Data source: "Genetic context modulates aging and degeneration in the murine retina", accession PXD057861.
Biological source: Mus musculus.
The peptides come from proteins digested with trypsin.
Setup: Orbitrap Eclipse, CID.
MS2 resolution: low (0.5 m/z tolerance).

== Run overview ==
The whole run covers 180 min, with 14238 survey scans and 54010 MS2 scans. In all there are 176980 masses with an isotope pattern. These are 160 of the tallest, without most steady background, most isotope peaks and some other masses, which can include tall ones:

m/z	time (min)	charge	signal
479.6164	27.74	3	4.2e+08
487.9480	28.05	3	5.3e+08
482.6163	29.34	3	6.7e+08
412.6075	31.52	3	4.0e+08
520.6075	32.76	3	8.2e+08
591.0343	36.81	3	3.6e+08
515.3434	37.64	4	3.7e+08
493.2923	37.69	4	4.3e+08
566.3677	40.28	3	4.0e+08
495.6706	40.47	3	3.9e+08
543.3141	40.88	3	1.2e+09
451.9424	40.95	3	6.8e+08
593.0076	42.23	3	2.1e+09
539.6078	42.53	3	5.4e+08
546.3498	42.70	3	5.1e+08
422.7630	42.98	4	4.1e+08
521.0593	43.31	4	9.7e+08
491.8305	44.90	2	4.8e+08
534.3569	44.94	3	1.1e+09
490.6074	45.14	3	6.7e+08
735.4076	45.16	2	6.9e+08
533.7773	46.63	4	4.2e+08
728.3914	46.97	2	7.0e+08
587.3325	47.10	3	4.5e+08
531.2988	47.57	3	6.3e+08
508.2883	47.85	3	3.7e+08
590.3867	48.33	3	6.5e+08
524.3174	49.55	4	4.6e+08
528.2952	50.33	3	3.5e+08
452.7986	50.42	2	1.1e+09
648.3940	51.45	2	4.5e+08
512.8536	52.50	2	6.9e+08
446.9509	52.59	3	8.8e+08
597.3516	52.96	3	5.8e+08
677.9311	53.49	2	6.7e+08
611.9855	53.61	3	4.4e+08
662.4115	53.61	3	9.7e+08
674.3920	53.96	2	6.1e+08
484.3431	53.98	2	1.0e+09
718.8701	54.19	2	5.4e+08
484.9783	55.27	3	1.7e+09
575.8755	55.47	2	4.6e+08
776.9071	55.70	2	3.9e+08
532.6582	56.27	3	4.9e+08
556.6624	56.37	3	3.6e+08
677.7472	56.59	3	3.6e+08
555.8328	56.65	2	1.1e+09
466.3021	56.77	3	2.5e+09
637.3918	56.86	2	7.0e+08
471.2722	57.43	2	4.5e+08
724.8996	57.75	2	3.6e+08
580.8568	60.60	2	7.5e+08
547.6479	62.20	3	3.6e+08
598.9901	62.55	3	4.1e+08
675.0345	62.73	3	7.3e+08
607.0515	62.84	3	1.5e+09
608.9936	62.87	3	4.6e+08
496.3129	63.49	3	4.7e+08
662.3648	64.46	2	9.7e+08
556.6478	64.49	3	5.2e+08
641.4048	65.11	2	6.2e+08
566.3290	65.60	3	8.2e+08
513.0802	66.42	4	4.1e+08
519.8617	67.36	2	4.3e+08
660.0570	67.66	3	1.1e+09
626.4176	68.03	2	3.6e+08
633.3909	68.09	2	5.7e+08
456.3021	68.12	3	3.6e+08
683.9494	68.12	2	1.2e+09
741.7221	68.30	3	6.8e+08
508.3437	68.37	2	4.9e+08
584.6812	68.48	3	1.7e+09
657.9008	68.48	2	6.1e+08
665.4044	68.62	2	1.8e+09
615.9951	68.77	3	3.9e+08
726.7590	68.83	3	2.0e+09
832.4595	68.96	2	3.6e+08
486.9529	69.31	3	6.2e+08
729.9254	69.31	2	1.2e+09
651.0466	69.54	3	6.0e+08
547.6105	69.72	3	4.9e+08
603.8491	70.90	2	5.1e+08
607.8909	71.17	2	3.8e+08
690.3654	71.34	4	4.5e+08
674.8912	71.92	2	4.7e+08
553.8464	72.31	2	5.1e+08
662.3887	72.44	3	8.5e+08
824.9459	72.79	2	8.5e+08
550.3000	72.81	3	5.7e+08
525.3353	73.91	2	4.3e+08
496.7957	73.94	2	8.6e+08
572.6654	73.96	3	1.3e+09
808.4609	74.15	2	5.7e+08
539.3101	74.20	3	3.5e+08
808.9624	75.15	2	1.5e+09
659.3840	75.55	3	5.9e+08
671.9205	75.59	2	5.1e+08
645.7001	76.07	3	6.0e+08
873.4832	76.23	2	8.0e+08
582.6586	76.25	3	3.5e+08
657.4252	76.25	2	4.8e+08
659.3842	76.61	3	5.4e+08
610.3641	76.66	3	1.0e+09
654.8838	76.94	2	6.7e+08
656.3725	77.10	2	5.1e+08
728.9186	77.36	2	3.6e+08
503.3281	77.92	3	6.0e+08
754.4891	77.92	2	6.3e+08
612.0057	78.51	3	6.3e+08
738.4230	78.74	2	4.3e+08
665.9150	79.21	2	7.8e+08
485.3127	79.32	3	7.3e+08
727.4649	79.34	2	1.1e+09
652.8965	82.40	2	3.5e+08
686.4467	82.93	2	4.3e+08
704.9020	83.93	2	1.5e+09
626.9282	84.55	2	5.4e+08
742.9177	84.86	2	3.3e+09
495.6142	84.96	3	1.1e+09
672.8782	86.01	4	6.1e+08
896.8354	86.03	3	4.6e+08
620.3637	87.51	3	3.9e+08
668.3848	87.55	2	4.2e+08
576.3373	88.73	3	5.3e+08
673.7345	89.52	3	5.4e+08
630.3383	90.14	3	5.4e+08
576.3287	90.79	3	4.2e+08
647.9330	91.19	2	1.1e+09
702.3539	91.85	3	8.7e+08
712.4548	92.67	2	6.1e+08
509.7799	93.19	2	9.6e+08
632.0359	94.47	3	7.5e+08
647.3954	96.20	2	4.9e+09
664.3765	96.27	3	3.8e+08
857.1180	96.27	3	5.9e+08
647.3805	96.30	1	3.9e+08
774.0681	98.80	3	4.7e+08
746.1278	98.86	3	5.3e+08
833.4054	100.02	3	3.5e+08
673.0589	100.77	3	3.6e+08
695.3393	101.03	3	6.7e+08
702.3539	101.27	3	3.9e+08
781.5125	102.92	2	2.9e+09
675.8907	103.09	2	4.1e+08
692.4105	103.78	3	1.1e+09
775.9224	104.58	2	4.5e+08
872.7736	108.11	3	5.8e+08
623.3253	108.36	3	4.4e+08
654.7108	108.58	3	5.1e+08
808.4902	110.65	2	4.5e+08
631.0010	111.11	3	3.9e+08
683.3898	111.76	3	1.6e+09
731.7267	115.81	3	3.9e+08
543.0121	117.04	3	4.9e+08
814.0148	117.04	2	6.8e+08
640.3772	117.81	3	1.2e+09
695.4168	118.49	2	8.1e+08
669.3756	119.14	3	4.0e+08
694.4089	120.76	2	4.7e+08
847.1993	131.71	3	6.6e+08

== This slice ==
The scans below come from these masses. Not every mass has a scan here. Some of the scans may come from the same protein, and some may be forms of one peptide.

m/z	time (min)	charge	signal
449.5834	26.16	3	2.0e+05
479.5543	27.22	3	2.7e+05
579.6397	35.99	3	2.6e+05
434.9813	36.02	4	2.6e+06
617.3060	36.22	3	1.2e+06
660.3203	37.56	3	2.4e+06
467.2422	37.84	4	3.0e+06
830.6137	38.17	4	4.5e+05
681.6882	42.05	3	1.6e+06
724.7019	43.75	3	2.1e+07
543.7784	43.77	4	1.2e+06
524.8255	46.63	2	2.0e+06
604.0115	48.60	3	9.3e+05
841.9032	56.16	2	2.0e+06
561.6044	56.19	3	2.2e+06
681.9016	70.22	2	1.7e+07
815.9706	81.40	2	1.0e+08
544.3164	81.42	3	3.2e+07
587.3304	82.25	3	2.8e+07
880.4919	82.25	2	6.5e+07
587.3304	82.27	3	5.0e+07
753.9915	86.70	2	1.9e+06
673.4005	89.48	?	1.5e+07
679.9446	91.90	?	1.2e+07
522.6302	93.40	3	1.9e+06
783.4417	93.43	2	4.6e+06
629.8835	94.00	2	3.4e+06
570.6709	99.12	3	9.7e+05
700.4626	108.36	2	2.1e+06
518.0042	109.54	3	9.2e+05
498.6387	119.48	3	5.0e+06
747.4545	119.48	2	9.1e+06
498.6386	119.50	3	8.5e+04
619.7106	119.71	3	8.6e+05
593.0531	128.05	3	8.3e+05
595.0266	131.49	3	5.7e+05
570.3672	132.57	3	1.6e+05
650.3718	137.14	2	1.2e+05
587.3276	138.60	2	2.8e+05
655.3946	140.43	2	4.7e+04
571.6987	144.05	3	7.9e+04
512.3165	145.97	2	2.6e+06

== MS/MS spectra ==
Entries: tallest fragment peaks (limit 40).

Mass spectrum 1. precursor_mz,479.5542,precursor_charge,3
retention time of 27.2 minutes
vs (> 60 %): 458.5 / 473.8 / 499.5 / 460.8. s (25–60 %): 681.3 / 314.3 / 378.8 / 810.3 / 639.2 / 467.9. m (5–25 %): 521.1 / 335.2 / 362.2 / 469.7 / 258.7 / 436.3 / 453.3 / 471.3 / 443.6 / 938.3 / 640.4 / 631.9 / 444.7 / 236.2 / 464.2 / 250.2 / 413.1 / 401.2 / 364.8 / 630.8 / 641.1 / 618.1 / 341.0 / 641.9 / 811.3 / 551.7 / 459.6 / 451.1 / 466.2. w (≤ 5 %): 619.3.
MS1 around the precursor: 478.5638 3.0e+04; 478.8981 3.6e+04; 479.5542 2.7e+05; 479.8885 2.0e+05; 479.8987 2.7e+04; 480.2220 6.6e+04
Identified fragments:
458.5	b_5^2
473.8	prec-18^3
499.5	b_2
460.8	y_6-18^2
681.3	y_4
314.3	b_3^2
378.8	b_4^2
810.3	y_5
521.1	y_3
335.2	y_2
362.2	b_1
469.7	y_6^2
471.3	a_2
938.3	y_6
631.9	b_7^2
250.2	b_2^2
341.0	y_4^2
811.3	y_5 iso1
551.7	b_6^2
Candidate: (tmtpro)-GHQEC(cam)WC(cam)R
Confidence in the match: 99%

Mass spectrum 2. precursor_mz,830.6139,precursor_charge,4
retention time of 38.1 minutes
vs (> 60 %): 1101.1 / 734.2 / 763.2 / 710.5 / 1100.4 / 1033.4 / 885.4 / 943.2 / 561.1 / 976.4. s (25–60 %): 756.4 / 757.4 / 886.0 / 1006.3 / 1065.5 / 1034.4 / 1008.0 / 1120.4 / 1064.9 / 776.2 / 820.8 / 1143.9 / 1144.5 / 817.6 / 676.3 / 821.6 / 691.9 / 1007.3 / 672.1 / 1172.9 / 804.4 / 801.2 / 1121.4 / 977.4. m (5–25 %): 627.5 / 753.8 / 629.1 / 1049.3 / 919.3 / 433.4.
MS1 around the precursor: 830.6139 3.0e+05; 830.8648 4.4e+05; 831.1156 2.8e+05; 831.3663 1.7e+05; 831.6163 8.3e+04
Identified fragments:
1100.4	b_13^2
1033.4	y_9
885.4	b_9^2
976.4	y_8
756.4	b_7^2
1034.4	y_9 iso1
1120.4	y_10
1064.9	b_12^2
776.2	y_14^2
1143.9	b_14^2
676.3	y_5
691.9	b_6^2
1172.9	b_15^2
804.4	y_6
1121.4	y_10 iso1
977.4	y_8 iso1
627.5	b_5^2
919.3	y_7
Candidate: (tmtpro)-EK(tmtpro)EEEEEEEDEDASGGDQDQEER
Confidence in the match: 99%

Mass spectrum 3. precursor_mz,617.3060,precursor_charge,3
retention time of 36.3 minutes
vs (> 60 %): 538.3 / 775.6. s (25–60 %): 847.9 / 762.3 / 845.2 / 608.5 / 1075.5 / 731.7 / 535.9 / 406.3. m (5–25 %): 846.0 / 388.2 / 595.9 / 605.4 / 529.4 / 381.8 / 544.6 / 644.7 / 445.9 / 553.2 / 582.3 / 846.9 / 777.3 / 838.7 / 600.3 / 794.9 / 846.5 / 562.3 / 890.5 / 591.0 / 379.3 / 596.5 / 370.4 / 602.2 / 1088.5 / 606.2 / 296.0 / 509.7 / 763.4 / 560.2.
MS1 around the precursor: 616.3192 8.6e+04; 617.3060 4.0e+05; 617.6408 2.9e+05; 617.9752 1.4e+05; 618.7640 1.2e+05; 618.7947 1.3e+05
Identified fragments:
538.3	y_10^2
775.6	b_5
762.3	y_7
1075.5	y_10
535.9	b_8-18^2
406.3	b_1
529.4	y_10-18^2
381.8	y_7^2
838.7	b_14^2
794.9	b_13^2
602.2	y_11^2
1088.5	b_8
763.4	y_7 iso1
560.2	b_3
Candidate: (tmtpro)-TPGSQPSEPC(cam)SGVSR
Confidence in the match: 90%

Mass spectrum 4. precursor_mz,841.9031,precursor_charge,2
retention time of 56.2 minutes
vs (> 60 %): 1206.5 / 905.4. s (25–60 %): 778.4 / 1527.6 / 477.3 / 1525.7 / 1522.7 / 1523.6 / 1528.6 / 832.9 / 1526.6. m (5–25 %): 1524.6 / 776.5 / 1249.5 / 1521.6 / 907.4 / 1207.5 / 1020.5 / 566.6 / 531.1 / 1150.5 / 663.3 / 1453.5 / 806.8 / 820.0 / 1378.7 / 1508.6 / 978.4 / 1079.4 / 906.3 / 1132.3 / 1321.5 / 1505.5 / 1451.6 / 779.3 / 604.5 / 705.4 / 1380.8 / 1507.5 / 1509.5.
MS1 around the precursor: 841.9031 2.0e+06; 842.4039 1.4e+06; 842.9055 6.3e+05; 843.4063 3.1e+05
Identified fragments:
1206.5	y_12
905.4	y_9
778.4	b_5
477.3	b_2
832.9	prec-18^2
776.5	y_8
1249.5	b_10
907.4	b_6
1207.5	y_12 iso1
1020.5	y_10
1150.5	b_9
663.3	b_4
1508.6	b_13
978.4	b_7
1079.4	b_8
906.3	y_9 iso1
1321.5	y_13
779.3	b_5 iso1
604.5	y_6
705.4	y_7
1380.8	b_11
1509.5	b_13 iso1
Candidate: (tmtpro)-GDGEDEATAVMGAR
Confidence in the match: 99%

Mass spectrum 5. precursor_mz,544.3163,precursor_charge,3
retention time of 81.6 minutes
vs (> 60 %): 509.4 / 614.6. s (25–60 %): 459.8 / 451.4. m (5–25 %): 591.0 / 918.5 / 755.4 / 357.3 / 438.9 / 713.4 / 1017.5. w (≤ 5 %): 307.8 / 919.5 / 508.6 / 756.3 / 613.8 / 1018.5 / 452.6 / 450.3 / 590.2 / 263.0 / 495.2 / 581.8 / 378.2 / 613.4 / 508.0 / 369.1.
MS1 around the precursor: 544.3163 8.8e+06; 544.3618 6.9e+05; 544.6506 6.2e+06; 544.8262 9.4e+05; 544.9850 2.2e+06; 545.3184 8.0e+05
Identified fragments:
509.4	b_6^2
614.6	y_2
459.8	b_5^2
451.4	y_1
591.0	b_7^2
918.5	b_5
755.4	b_4
357.3	y_3^2
438.9	y_4^2
713.4	y_3
1017.5	b_6
307.8	y_2^2
919.5	b_5 iso1
756.3	b_4 iso1
1018.5	b_6 iso1
Candidate: (tmtpro)-SYSIYVYK(tmtpro)
Confidence in the match: 99%

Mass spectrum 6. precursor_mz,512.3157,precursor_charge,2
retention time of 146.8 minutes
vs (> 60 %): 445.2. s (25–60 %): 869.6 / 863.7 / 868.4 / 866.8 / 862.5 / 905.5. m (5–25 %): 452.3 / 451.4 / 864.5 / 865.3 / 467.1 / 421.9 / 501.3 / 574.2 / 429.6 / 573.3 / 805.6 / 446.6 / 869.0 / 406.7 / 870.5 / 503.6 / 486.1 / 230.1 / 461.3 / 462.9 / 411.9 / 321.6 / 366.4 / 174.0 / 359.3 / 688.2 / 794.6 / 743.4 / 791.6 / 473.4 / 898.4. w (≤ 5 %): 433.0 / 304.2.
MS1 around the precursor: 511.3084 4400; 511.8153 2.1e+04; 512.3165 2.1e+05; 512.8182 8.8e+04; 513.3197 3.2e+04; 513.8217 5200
Identified fragments: nothing assigned
Candidate: unassigned

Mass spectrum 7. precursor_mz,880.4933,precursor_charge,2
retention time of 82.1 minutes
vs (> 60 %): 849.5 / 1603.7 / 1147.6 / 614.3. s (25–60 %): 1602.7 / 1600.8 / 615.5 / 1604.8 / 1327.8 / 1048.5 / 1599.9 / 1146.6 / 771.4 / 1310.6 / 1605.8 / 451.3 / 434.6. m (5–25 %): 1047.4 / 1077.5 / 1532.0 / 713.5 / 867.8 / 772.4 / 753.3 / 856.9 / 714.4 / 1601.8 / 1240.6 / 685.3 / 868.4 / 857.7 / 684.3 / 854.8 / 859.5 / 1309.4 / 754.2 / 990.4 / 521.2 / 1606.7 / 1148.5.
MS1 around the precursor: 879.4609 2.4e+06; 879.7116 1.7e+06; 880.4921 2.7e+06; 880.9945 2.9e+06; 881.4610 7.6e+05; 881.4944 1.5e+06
Relative to scan 5, the neutral mass is about 129.04 Da heavier. The peaks in common include scan 5's y_1, y_2 and y_3. Moved by the same mass: scan 5's b_5 to 1047.4 (b_6 here), b_6 to 1146.6 (b_7 here).
Identified fragments:
614.3	y_2
1146.6	b_7
771.4	b_4
451.3	y_1
1047.4	b_6
713.5	y_3
753.3	b_4-18
684.3	b_3
859.5	y_4-17
754.2	b_4-18 iso1
521.2	b_2
Candidate: (tmtpro)-ESYSIYVYK(tmtpro)
Confidence in the match: 99%

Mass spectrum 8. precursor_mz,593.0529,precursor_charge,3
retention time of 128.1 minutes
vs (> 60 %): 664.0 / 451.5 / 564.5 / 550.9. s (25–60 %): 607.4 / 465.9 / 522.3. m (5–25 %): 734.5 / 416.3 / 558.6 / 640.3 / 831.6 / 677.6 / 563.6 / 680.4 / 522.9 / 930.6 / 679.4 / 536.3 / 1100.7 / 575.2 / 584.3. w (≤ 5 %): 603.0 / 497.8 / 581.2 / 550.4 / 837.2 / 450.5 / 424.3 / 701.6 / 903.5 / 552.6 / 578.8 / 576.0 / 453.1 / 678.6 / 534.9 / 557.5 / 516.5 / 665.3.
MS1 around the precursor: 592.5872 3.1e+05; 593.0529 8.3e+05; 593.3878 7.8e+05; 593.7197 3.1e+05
Identified fragments:
664.0	b_10^2
451.5	y_1
564.5	y_2
550.9	b_8^2
607.4	b_9^2
465.9	b_6^2
522.3	b_7^2
734.5	y_4
416.3	b_5^2
831.6	b_5
677.6	y_3
930.6	b_6
1100.7	b_8
424.3	y_5^2
678.6	y_3 iso1
Candidate: (tmtpro)-GLQDIVIGIIK(tmtpro)
Confidence in the match: 99%

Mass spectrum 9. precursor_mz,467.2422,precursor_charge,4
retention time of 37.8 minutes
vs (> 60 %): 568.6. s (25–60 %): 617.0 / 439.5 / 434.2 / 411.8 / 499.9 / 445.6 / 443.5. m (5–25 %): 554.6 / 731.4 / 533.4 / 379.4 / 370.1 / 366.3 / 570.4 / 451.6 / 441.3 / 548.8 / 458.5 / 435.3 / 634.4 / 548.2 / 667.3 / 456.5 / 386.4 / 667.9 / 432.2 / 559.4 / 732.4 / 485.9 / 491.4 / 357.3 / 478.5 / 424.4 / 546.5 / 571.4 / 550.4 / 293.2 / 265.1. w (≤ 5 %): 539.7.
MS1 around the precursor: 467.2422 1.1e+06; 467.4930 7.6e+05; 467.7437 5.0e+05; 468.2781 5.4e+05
Identified fragments:
568.6	b_7^2
617.0	y_9^2
439.5	y_3
434.2	b_1
411.8	y_9^3
499.9	b_6^2
443.5	b_5^2
731.4	y_5
533.4	b_2
366.3	y_5^2 or y_8^3
435.3	b_1 iso1
634.4	b_3
667.3	y_10^2
386.4	b_4^2
732.4	y_5 iso1
478.5	y_11^3
550.4	y_4-18
Candidate: (tmtpro)-EVTHNIHYETYR
Confidence in the match: 99%

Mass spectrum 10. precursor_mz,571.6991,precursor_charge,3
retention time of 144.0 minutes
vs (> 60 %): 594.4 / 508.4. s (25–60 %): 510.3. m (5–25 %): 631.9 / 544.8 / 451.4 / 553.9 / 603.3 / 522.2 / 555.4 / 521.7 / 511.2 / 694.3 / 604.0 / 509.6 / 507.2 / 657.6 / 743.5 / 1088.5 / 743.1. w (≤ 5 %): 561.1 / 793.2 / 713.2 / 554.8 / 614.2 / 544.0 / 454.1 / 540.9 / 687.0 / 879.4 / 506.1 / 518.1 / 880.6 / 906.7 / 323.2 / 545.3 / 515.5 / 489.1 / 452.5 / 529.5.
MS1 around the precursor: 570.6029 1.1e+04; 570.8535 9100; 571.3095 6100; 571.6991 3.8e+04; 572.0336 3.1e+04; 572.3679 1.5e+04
Identified fragments:
594.4	b_8-18^2
508.4	y_2
510.3	b_6^2
631.9	b_9^2
544.8	b_7-18^2
451.4	y_1
553.9	b_7^2
603.3	b_8^2
694.3	y_4
509.6	y_2 iso1
906.7	b_5
452.5	y_1 iso1
Candidate: (tmtpro)-IIFDLLSVGK(tmtpro)
Confidence in the match: 99%

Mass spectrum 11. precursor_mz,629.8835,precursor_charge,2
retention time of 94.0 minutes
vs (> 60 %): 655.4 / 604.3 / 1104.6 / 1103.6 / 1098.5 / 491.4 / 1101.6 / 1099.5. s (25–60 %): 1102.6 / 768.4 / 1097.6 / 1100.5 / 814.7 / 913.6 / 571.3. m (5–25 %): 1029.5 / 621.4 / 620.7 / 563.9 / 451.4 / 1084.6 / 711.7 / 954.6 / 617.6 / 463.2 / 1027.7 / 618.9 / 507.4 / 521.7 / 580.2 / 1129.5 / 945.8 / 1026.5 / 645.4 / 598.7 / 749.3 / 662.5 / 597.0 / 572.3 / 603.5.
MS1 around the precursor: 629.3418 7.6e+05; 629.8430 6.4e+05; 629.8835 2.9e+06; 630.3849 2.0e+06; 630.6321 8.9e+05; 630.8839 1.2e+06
Identified fragments:
655.4	y_6
604.3	b_2
491.4	b_1
768.4	y_7
814.7	b_4
913.6	b_5
620.7	prec-18^2
1084.6	b_7
463.2	a_1
1027.7	b_6
Candidate: (tmtpro)-WIPLVNGR
Confidence in the match: 99%

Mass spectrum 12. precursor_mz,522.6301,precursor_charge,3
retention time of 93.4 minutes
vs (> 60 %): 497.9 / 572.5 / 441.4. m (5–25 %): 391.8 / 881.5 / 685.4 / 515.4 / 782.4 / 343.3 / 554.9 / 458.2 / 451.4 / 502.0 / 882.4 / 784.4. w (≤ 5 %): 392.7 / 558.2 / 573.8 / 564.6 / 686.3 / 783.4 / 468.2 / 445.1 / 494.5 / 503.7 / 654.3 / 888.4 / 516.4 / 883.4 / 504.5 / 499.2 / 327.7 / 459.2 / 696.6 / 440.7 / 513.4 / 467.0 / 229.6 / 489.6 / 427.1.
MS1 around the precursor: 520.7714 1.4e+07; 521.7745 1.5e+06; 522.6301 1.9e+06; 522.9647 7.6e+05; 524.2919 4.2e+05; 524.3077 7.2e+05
Identified fragments:
497.9	b_5^2
441.4	b_4^2
391.8	b_3^2
881.5	b_4
685.4	y_7
515.4	y_5
782.4	b_3
343.3	y_7^2
554.9	b_7^2
458.2	y_4
882.4	b_4 iso1
784.4	y_8
686.3	y_7 iso1
783.4	b_3 iso1
468.2	b_1
654.3	b_2
516.4	y_5 iso1
459.2	y_4 iso1
Candidate: (tmtpro)-YWQVLGGPVSR
Confidence in the match: 99%

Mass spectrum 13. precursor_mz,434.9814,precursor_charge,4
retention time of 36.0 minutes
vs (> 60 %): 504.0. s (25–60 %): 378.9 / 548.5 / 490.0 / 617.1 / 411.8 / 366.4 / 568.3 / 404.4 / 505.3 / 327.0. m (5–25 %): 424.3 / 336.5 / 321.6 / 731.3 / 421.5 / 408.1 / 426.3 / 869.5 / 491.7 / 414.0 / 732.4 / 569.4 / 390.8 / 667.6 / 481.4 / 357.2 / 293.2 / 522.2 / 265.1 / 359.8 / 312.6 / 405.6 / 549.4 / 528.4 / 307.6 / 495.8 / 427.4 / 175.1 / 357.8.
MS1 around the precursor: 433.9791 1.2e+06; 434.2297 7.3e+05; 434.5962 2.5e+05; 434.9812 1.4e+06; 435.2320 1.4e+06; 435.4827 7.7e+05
Compared with scan 9, this peptide measures about 129.04 Da lighter. Recurring here: scan 9's y_5, y_9^2, y_9^3 and y_10^2. Shifted by that mass, divided by the ion's charge: scan 9's b_2 to 404.4 (b_1 here), b_3 to 505.3 (b_2 here), b_5^2 to 378.9 (b_4^2 here), b_7^2 to 504.0 (b_6^2 here).
Identified fragments:
504.0	b_6^2
378.9	b_4^2
548.5	y_8^2
617.1	y_9^2
411.8	y_9^3
366.4	y_5^2
568.3	y_4
404.4	b_1
505.3	b_2
336.5	b_6^3
731.3	y_5
869.5	b_5
491.7	y_7^2
732.4	y_5 iso1
569.4	y_4 iso1
390.8	b_7^3
667.6	y_10^2
175.1	y_1
Candidate: (tmtpro)-VTHNIHYETYR
Confidence in the match: 99%

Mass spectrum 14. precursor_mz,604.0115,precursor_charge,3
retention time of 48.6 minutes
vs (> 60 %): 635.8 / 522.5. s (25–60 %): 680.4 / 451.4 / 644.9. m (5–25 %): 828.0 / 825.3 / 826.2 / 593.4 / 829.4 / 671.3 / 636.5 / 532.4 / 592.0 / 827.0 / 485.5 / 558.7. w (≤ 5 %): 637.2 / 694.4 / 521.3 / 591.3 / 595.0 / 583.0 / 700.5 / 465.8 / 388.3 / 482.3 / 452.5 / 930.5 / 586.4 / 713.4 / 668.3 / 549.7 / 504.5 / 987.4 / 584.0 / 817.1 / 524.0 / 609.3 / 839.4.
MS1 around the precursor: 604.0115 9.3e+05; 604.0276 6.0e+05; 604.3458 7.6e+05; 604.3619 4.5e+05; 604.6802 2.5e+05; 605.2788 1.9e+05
Identified fragments:
635.8	b_10-18^2
522.5	y_2
680.4	b_11^2
451.4	y_1
644.9	b_10^2
593.4	y_3
829.4	b_5
671.3	b_11-18^2
532.4	b_2
694.4	y_4
591.3	y_9^2
700.5	b_4
465.8	b_6^2
452.5	y_1 iso1
930.5	b_6
Candidate: (tmtpro)-VQPAETGETAAK(tmtpro)
Confidence in the match: 99%

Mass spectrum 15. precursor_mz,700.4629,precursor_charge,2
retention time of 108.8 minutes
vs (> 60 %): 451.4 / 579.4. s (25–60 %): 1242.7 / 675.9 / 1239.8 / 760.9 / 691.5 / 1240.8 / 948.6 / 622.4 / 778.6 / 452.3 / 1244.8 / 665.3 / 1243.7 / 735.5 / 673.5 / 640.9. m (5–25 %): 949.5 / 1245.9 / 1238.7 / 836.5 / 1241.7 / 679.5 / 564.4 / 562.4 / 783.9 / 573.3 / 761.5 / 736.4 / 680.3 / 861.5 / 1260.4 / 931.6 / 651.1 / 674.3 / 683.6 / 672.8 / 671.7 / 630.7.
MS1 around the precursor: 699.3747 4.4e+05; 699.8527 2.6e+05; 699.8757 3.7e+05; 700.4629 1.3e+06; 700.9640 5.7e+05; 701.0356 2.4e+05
Identified fragments:
451.4	y_1
691.5	prec-18^2
948.6	y_6
622.4	b_3
778.6	y_4
665.3	y_3
735.5	b_4
836.5	b_5
564.4	y_2
761.5	y_4-17
736.4	b_4 iso1
931.6	b_6-18 or y_6-17
Candidate: (tmtpro)-FGILTLK(tmtpro)
Confidence in the match: 85%

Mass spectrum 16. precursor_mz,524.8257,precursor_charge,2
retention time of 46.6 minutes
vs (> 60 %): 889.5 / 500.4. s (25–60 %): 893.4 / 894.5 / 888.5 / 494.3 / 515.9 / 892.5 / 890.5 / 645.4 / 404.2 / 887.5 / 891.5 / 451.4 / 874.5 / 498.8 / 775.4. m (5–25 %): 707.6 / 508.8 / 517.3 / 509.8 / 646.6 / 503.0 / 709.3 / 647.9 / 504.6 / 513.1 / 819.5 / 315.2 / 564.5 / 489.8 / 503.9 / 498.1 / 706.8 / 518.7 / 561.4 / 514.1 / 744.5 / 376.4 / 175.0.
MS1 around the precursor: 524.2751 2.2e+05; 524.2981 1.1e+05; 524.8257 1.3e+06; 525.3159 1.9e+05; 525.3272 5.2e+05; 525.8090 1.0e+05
Identified fragments:
515.9	prec-18^2
645.4	y_6
404.2	b_1
874.5	b_6
775.4	b_5
517.3	b_2
646.6	y_6 iso1
175.0	y_1
Candidate: (tmtpro)-VLGSNVR
Confidence in the match: 85%

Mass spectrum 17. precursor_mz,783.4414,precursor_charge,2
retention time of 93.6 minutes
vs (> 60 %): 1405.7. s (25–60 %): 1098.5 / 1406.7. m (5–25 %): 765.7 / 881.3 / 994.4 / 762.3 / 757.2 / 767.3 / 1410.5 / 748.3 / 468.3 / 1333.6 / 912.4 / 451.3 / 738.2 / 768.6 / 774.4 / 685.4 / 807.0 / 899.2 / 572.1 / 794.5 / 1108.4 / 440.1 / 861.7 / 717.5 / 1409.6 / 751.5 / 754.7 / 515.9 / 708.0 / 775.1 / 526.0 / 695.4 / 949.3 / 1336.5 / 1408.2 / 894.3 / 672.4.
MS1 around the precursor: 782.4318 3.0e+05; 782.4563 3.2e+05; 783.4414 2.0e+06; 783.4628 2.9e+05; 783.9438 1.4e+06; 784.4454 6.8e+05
The same neutral mass as scan 12, at another charge and at about the same time. Recurring here: that scan's b_1, b_4 and y_7.
Identified fragments:
1098.5	y_10
881.3	b_4
994.4	b_5
767.3	y_8-17
468.3	b_1
912.4	y_9
774.4	prec-18^2
685.4	y_7
572.1	y_6
1108.4	b_7
894.3	y_9-18
Candidate: (tmtpro)-YWQVLGGPVSR
Confidence in the match: 99%

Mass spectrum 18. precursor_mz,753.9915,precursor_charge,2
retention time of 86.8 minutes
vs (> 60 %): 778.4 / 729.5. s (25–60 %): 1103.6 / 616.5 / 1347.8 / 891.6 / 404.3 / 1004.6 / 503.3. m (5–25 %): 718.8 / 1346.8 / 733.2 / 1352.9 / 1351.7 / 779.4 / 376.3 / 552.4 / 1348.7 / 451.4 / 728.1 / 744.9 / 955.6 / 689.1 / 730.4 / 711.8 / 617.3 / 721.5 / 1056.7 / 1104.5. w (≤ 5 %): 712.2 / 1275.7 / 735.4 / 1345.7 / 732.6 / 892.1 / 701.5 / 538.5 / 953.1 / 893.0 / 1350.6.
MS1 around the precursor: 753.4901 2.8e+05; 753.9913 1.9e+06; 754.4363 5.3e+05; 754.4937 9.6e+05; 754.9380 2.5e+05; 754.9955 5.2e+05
Identified fragments:
778.4	y_4
729.5	b_4
1103.6	y_7
616.5	b_3
891.6	y_5
404.3	b_1
1004.6	y_6
503.3	b_2
779.4	y_4 iso1
376.3	a_1
552.4	y_2
451.4	y_1
744.9	prec-18^2
955.6	b_6
730.4	b_4 iso1
617.3	b_3 iso1
1056.7	b_7
1104.5	y_7 iso1
701.5	a_4
Candidate: (tmtpro)-VVILPETK(tmtpro)
Confidence in the match: 99%

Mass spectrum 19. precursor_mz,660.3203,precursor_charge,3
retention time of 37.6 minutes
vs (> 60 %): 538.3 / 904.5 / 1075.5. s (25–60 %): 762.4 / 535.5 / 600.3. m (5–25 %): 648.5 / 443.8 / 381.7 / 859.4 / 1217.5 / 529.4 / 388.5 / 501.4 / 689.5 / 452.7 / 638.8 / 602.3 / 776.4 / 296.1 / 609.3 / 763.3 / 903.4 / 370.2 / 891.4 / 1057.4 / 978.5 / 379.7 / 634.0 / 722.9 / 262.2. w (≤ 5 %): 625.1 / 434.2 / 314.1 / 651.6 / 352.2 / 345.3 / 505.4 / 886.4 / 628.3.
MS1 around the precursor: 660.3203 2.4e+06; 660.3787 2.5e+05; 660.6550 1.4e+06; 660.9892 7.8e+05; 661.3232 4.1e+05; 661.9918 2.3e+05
Compared with scan 3, the neutral mass is about 129.04 Da heavier. Shared peaks include that scan's y_7, y_7^2, y_10, y_10^2 and y_11^2. Shifted by that mass, divided by the ion's charge: scan 3's b_1 to 535.5 (b_2 here), b_3 to 689.5 (b_4 here), b_5 to 904.5 (b_6 here), b_13^2 to 859.4 (b_14^2 here).
Identified fragments:
538.3	y_10^2
904.5	b_6
1075.5	y_10
762.4	y_7
535.5	b_2
600.3	b_9-18^2
381.7	y_7^2
859.4	b_14^2
529.4	y_10-18^2
501.4	b_7^2
689.5	b_4
452.7	b_6^2
602.3	y_11^2
776.4	b_5
609.3	b_9^2
763.3	y_7 iso1
891.4	y_8
978.5	y_9
722.9	y_14^2
262.2	y_2
434.2	b_1
345.3	b_4^2
505.4	y_5
886.4	b_6-18
Candidate: (tmtpro)-ETPGSQPSEPC(cam)SGVSR
Confidence in the match: 99%

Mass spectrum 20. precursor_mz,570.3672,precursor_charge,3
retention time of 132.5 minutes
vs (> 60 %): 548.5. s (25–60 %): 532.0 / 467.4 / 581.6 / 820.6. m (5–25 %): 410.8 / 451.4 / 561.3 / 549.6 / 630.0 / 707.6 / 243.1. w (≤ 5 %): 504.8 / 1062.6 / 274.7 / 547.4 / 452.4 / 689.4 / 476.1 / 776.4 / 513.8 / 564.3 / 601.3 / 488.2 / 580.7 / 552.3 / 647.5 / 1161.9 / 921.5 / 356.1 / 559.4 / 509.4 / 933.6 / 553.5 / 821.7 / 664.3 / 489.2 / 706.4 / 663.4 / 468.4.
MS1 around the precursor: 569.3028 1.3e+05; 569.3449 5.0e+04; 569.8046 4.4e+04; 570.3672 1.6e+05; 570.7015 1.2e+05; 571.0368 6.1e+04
Identified fragments:
548.5	y_2
532.0	b_7^2
467.4	b_6^2
581.6	b_8^2
820.6	b_5
410.8	b_5^2
451.4	y_1
549.6	y_2 iso1
630.0	b_9^2
707.6	b_4
1062.6	b_7
274.7	y_2^2
452.4	y_1 iso1
689.4	b_4-18
776.4	y_4
647.5	y_3
1161.9	b_8
933.6	b_6
821.7	b_5 iso1
Candidate: (tmtpro)-ALFALLEVPK(tmtpro)
Confidence in the match: 99%

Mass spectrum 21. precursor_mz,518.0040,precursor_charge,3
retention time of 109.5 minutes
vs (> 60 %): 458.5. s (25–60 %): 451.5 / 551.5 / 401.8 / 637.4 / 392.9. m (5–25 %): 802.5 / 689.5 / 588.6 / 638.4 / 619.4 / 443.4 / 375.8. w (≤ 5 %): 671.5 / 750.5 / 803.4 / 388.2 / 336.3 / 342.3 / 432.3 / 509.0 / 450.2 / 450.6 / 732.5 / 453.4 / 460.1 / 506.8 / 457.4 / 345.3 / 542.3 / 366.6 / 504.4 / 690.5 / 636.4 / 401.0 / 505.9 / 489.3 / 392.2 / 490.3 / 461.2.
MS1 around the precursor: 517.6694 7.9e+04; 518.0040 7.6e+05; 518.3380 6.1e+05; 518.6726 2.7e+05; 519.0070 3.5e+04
Identified fragments:
458.5	b_6^2
451.5	y_1
551.5	b_8^2
401.8	b_5^2
637.4	y_3
392.9	b_5-18^2
802.5	b_5
689.5	b_4
588.6	b_3 or y_8^2
638.4	y_3 iso1
619.4	y_3-18
375.8	y_4^2
671.5	b_4-18
750.5	y_4
803.4	b_5 iso1
336.3	b_4-18^2
432.3	y_5^2
690.5	b_4 iso1
Candidate: (tmtpro)-ALVTLLDAK(tmtpro)
Confidence in the match: 99%

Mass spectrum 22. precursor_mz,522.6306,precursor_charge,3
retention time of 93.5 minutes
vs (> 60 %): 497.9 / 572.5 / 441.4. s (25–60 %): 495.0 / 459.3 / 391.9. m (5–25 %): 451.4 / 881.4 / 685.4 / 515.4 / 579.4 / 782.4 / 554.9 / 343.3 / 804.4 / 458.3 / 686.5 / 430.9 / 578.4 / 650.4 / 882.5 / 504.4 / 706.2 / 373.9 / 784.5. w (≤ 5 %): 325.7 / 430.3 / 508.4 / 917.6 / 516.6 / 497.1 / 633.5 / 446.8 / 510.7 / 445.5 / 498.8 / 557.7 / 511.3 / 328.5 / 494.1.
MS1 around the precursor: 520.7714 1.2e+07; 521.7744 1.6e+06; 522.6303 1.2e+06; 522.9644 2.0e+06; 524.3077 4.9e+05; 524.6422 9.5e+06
Same precursor as scan 12 and at about the same time. The peaks in common include scan 12's b_4, b_4^2, b_5^2, b_7^2, y_4, y_5, y_7 and y_8.
Identified fragments:
497.9	b_5^2
572.5	y_6
441.4	b_4^2
391.9	b_3^2
881.4	b_4
685.4	y_7
515.4	y_5
782.4	b_3
554.9	b_7^2
343.3	y_7^2 or y_3-18
458.3	y_4
686.5	y_7 iso1
882.5	b_4 iso1
784.5	y_8
516.6	y_5 iso1
Candidate: (tmtpro)-YWQVLGGPVSR
Confidence in the match: 99%

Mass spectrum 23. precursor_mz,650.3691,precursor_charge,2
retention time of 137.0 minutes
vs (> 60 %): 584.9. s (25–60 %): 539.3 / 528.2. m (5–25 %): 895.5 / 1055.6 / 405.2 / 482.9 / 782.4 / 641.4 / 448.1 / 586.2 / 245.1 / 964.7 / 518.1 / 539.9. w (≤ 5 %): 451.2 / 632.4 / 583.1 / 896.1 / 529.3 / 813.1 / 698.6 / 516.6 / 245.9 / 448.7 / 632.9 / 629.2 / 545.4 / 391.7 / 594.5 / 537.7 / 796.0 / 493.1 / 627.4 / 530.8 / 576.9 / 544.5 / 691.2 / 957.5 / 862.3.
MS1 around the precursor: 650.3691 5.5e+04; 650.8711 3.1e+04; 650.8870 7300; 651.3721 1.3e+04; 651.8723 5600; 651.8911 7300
Identified fragments:
895.5	b_5
1055.6	b_6
405.2	y_3
782.4	b_4
245.1	y_2
Candidate: (tmtpro)-NSYLLC(cam)LL
Confidence in the match: 60%

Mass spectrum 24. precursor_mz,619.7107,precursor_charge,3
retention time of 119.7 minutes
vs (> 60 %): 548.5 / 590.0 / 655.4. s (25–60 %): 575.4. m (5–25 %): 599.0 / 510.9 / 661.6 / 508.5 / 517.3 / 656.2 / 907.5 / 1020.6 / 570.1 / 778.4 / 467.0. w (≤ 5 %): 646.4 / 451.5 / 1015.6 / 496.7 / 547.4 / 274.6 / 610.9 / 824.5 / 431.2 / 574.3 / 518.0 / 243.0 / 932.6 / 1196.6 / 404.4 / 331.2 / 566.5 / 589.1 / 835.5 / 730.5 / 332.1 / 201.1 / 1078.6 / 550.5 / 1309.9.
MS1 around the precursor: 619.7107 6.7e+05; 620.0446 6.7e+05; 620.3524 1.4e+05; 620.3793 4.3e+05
Identified fragments:
548.5	y_2
590.0	b_8-18^2
655.4	b_9^2
599.0	b_8^2
661.6	y_3
508.5	b_7-18^2
517.3	b_7^2
907.5	y_5-18
467.0	b_6^2
646.4	b_9-18^2
451.5	y_1
1015.6	b_7-18
274.6	y_2^2
824.5	y_4
431.2	b_5^2
932.6	b_6
730.5	b_4
1309.9	b_9
Candidate: (tmtpro)-ALQLMATYLPK(tmtpro)
Confidence in the match: 99%

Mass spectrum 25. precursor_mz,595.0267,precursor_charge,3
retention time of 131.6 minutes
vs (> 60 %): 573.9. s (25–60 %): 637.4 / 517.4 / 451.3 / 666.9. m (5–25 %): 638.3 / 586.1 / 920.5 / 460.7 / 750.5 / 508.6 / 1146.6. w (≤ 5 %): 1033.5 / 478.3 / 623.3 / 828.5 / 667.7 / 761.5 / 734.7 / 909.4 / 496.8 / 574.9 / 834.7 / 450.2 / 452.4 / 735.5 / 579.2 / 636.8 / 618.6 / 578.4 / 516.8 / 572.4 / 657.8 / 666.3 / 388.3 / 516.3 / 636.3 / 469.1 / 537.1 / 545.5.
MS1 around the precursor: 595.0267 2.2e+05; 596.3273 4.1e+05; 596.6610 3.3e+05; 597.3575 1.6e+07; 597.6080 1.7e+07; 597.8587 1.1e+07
Identified fragments:
573.9	b_7^2
637.4	y_2
517.4	b_6^2
451.3	y_1
666.9	b_8^2
638.3	y_2 iso1
920.5	b_5
460.7	b_5^2
750.5	y_3
1146.6	b_7
1033.5	b_6
496.8	y_5^2
452.4	y_1 iso1
Candidate: (tmtpro)-IPEFELLWK(tmtpro)
Confidence in the match: 99%

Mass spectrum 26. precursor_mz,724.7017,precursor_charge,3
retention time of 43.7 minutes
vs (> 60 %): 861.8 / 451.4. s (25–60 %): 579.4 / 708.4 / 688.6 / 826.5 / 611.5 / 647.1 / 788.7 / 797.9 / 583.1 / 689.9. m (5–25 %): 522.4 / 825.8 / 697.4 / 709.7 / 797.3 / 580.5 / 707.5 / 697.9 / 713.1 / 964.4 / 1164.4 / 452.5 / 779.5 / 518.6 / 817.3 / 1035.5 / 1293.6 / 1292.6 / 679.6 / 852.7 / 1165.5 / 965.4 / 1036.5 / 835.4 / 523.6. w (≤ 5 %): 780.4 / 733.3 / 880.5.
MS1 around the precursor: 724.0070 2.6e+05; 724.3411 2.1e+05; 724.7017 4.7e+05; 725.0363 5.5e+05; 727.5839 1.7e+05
Identified fragments:
861.8	b_16^2
451.4	y_1
579.4	y_3
708.4	y_4
688.6	b_12-18^2
826.5	y_15^2
611.5	b_10^2
647.1	b_11^2
797.9	y_14^2
583.1	b_9^2
522.4	y_2
697.4	b_12^2
580.5	y_3 iso1
707.5	b_4
964.4	b_7
1164.4	b_9
452.5	y_1 iso1
779.5	y_5
518.6	b_8^2
1035.5	b_8
1293.6	b_11 iso1
1292.6	b_11
1165.5	b_9 iso1
965.4	b_7 iso1
1036.5	b_8 iso1
835.4	b_6
523.6	y_2 iso1
780.4	y_5 iso1
880.5	y_6
Candidate: (tmtpro)-ESGEGAEAEGATAEGAK(tmtpro)
Confidence in the match: 99%

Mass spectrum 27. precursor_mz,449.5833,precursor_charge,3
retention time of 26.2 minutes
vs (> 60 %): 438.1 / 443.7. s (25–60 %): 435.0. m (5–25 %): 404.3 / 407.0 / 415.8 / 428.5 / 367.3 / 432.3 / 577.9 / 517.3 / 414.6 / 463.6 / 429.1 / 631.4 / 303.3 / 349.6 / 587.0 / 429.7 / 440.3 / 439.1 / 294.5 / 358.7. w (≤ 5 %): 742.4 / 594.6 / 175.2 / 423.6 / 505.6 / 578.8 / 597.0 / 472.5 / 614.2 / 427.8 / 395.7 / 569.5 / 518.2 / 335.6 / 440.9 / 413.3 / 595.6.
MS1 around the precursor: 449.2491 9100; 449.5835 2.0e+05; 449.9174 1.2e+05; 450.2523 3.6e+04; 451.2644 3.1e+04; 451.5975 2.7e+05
Identified fragments: nothing assigned
Candidate: not identified

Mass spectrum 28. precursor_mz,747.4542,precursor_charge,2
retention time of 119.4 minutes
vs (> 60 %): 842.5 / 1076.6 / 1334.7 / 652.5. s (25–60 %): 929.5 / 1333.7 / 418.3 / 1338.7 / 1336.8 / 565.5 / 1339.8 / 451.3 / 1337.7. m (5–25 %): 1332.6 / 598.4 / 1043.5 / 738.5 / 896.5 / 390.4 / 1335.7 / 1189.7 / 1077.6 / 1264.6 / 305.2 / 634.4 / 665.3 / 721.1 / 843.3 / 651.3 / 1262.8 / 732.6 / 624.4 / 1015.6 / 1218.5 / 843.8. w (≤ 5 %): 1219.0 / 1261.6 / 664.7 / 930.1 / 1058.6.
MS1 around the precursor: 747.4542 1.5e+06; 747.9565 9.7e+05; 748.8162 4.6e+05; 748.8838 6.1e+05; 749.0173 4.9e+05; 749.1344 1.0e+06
Identified fragments:
842.5	y_4
1076.6	y_6
652.5	b_3
929.5	y_5
418.3	b_1
565.5	b_2
451.3	y_1
598.4	y_2
1043.5	b_6
738.5	prec-18^2
896.5	b_5
390.4	a_1
1077.6	y_6 iso1
634.4	b_3-18
624.4	a_3
1015.6	a_6
1058.6	y_6-18
Candidate: (tmtpro)-LFSPFFK(tmtpro)
Confidence in the match: 95%

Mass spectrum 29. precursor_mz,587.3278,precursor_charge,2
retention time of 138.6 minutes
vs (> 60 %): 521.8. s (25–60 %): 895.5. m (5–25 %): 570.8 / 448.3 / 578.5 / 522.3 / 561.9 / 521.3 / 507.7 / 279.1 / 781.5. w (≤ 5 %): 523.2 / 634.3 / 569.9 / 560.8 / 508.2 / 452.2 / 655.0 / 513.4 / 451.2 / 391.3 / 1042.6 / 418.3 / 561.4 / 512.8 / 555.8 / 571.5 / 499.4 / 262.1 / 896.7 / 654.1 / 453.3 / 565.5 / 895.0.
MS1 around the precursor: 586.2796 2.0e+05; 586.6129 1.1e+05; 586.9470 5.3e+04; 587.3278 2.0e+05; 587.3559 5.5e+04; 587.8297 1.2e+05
Identified fragments:
895.5	b_5
578.5	prec-18^2
522.3	y_4-18
279.1	y_2
781.5	b_4
634.3	b_3
896.7	b_5 iso1
Candidate: (tmtpro)-LTDFNFL
Confidence in the match: 99%

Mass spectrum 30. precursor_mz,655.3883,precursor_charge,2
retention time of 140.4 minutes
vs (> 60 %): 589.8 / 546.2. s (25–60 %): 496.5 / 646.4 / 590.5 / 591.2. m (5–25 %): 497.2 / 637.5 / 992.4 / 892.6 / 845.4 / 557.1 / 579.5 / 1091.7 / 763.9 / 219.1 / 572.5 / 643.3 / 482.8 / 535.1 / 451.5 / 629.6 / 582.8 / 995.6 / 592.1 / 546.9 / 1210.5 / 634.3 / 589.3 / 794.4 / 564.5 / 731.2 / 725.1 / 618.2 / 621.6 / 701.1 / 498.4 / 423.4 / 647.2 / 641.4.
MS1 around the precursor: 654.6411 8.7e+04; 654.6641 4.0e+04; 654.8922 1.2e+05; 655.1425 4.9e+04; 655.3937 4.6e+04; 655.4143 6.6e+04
Identified fragments:
646.4	prec-18^2
590.5	a_3
992.4	b_7
892.6	y_9
845.4	b_6
579.5	y_6
1091.7	b_8
219.1	y_2
Candidate: (tmtpro)-IEALGGFVSL
Confidence in the match: 99%

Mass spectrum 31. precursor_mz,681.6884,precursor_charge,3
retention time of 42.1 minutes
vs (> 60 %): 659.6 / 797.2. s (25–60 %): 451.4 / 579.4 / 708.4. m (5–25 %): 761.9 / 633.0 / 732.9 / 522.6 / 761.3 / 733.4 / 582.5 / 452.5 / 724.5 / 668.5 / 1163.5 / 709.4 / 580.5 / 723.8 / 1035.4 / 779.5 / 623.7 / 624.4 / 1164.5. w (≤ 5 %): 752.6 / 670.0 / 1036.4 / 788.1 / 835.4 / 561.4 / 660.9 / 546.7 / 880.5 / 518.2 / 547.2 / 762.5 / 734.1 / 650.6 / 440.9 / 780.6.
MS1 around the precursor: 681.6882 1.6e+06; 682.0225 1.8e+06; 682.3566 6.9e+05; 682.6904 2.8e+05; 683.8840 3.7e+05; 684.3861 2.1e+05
Against scan 26, the neutral mass is about 129.04 Da lighter. Recurring here: that scan's y_1, y_2, y_3, y_4, y_5 and y_6. Shifted by that mass, divided by the ion's charge: that scan's b_7 to 835.4 (b_6 here), b_11 to 1163.5 (b_10 here), b_11^2 to 582.5 (b_10^2 here), b_12^2 to 633.0 (b_11^2 here), b_16^2 to 797.2 (b_15^2 here).
Identified fragments:
659.6	b_12-18^2
797.2	b_15^2
451.4	y_1
579.4	y_3
708.4	y_4
633.0	b_11^2
732.9	b_13^2
522.6	y_2
761.3	b_14^2
582.5	b_10^2
452.5	y_1 iso1
668.5	b_12^2
1163.5	b_10
709.4	y_4 iso1
580.5	y_3 iso1
779.5	y_5
1164.5	b_10 iso1
788.1	b_15-18^2
835.4	b_6
561.4	y_3-18
880.5	y_6
440.9	y_6^2
780.6	y_5 iso1
Candidate: (tmtpro)-SGEGAEAEGATAEGAK(tmtpro)
Confidence in the match: 99%

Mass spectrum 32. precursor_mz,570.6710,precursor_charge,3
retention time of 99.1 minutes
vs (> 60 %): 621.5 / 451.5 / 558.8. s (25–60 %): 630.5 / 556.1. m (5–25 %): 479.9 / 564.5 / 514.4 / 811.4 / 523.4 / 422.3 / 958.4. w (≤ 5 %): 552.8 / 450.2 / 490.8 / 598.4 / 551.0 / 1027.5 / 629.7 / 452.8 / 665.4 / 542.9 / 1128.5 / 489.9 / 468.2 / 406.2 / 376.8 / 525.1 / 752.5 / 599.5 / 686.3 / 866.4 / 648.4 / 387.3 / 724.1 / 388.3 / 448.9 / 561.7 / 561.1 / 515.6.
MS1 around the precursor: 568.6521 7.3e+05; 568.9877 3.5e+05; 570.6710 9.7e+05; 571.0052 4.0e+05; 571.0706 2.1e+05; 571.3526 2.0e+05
Identified fragments:
621.5	b_8-18^2
451.5	y_1
630.5	b_8^2
479.9	b_5^2
514.4	b_6-18^2
811.4	b_4
523.4	b_6^2
958.4	b_5
450.2	y_5^2
1027.5	b_6-18
665.4	y_3
1128.5	b_7-18
406.2	b_1
376.8	y_4^2
752.5	y_4
Candidate: (tmtpro)-TLEYFSTLK(tmtpro)
Confidence in the match: 99%

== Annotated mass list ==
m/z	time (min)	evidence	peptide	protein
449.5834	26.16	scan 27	not assigned	-
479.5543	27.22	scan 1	(tmtpro)-GHQEC(cam)WC(cam)R	Rabggta
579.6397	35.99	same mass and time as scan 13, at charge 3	(tmtpro)-VTHNIHYETYR	Septin3
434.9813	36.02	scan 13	(tmtpro)-VTHNIHYETYR	Septin3
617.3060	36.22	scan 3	(tmtpro)-TPGSQPSEPC(cam)SGVSR	Map4
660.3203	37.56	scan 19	(tmtpro)-ETPGSQPSEPC(cam)SGVSR	Map4
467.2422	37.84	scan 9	(tmtpro)-EVTHNIHYETYR	Septin3
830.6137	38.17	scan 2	(tmtpro)-EK(tmtpro)EEEEEEEDEDASGGDQDQEER	Rad21
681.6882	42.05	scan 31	(tmtpro)-SGEGAEAEGATAEGAK(tmtpro)	Marcks
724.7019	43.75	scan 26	(tmtpro)-ESGEGAEAEGATAEGAK(tmtpro)	Marcks
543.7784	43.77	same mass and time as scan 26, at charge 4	(tmtpro)-ESGEGAEAEGATAEGAK(tmtpro)	Marcks
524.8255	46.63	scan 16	(tmtpro)-VLGSNVR	Gucy1b1
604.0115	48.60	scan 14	(tmtpro)-VQPAETGETAAK(tmtpro)	Erich5
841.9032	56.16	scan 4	(tmtpro)-GDGEDEATAVMGAR	Rtn1
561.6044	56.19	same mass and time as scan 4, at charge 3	(tmtpro)-GDGEDEATAVMGAR	Rtn1
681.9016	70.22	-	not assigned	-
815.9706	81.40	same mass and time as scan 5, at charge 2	(tmtpro)-SYSIYVYK(tmtpro)	H2bu2 (or a close relative)
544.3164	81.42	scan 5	(tmtpro)-SYSIYVYK(tmtpro)	H2bu2 (or a close relative)
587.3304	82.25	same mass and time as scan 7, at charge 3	(tmtpro)-ESYSIYVYK(tmtpro)	H2bu2 (or a close relative)
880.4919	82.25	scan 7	(tmtpro)-ESYSIYVYK(tmtpro)	H2bu2 (or a close relative)
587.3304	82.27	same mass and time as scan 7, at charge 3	(tmtpro)-ESYSIYVYK(tmtpro)	H2bu2 (or a close relative)
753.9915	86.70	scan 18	(tmtpro)-VVILPETK(tmtpro)	Map4
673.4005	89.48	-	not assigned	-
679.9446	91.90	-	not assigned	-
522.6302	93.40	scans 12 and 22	(tmtpro)-YWQVLGGPVSR	Pmel
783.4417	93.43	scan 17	(tmtpro)-YWQVLGGPVSR	Pmel
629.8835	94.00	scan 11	(tmtpro)-WIPLVNGR	Rhot2
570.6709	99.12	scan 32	(tmtpro)-TLEYFSTLK(tmtpro)	Rabggta
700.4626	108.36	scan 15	(tmtpro)-FGILTLK(tmtpro)	Cd47
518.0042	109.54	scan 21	(tmtpro)-ALVTLLDAK(tmtpro)	Ppm1f
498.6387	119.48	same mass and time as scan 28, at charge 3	(tmtpro)-LFSPFFK(tmtpro)	Rdh12
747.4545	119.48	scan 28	(tmtpro)-LFSPFFK(tmtpro)	Rdh12
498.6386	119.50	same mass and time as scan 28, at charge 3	(tmtpro)-LFSPFFK(tmtpro)	Rdh12
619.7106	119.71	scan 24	(tmtpro)-ALQLMATYLPK(tmtpro)	Psmd1
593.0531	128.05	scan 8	(tmtpro)-GLQDIVIGIIK(tmtpro)	Gucy1b1
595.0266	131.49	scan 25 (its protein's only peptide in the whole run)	(tmtpro)-IPEFELLWK(tmtpro)	Ints3 (rests on one peptide)
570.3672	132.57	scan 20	(tmtpro)-ALFALLEVPK(tmtpro)	Fryl
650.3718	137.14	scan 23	(tmtpro)-NSYLLC(cam)LL (uncertain)	Rdh12, if the peptide is right
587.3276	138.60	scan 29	(tmtpro)-LTDFNFL	Prkca (or a close relative)
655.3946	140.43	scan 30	(tmtpro)-IEALGGFVSL	Ppm1f
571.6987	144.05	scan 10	(tmtpro)-IIFDLLSVGK(tmtpro)	Fryl
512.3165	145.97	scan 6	not assigned	-

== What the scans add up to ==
- Scans 1 and 32: 2 peptides of Geranylgeranyl transferase type-2 subunit alpha (Rabggta, Q9JHK4). These scans cover residues 336-343 and 404-412 of its 567 residues.
- Scans 3, 18 and 19: 3 peptides of Microtubule-associated protein 4 (Map4, P27546). These scans cover residues 488-495 and 626-641 of its 1125 residues.
- Scans 5 and 7: 2 peptides of H2B.U histone 2 (H2bu2, Q9D2U9). These scans cover residues 36-44 of its 126 residues. Each could also come from a close relative.
- Scans 8 and 16: 2 peptides of Guanylate cyclase soluble subunit beta-1 (Gucy1b1, O54865). These scans cover residues 89-95 and 141-151 of its 620 residues.
- Scans 9 and 13: 2 peptides of Neuronal-specific septin-3 (Septin3, Q9Z1S5). These scans cover residues 314-325 of its 350 residues.
- Scans 10 and 20: 2 peptides of FRY like transcription coactivator (Fryl, F8VQ05). These scans cover residues 426-435 and 715-724 of its 3007 residues.
- Scans 21 and 30: 2 peptides of Protein phosphatase 1F (Ppm1f, Q8CGA0). These scans cover residues 112-120 and 300-309 of its 452 residues.
- Scans 26 and 31: 2 peptides of Myristoylated alanine-rich C-kinase substrate (Marcks, P26645). These scans cover residues 170-186 of its 309 residues.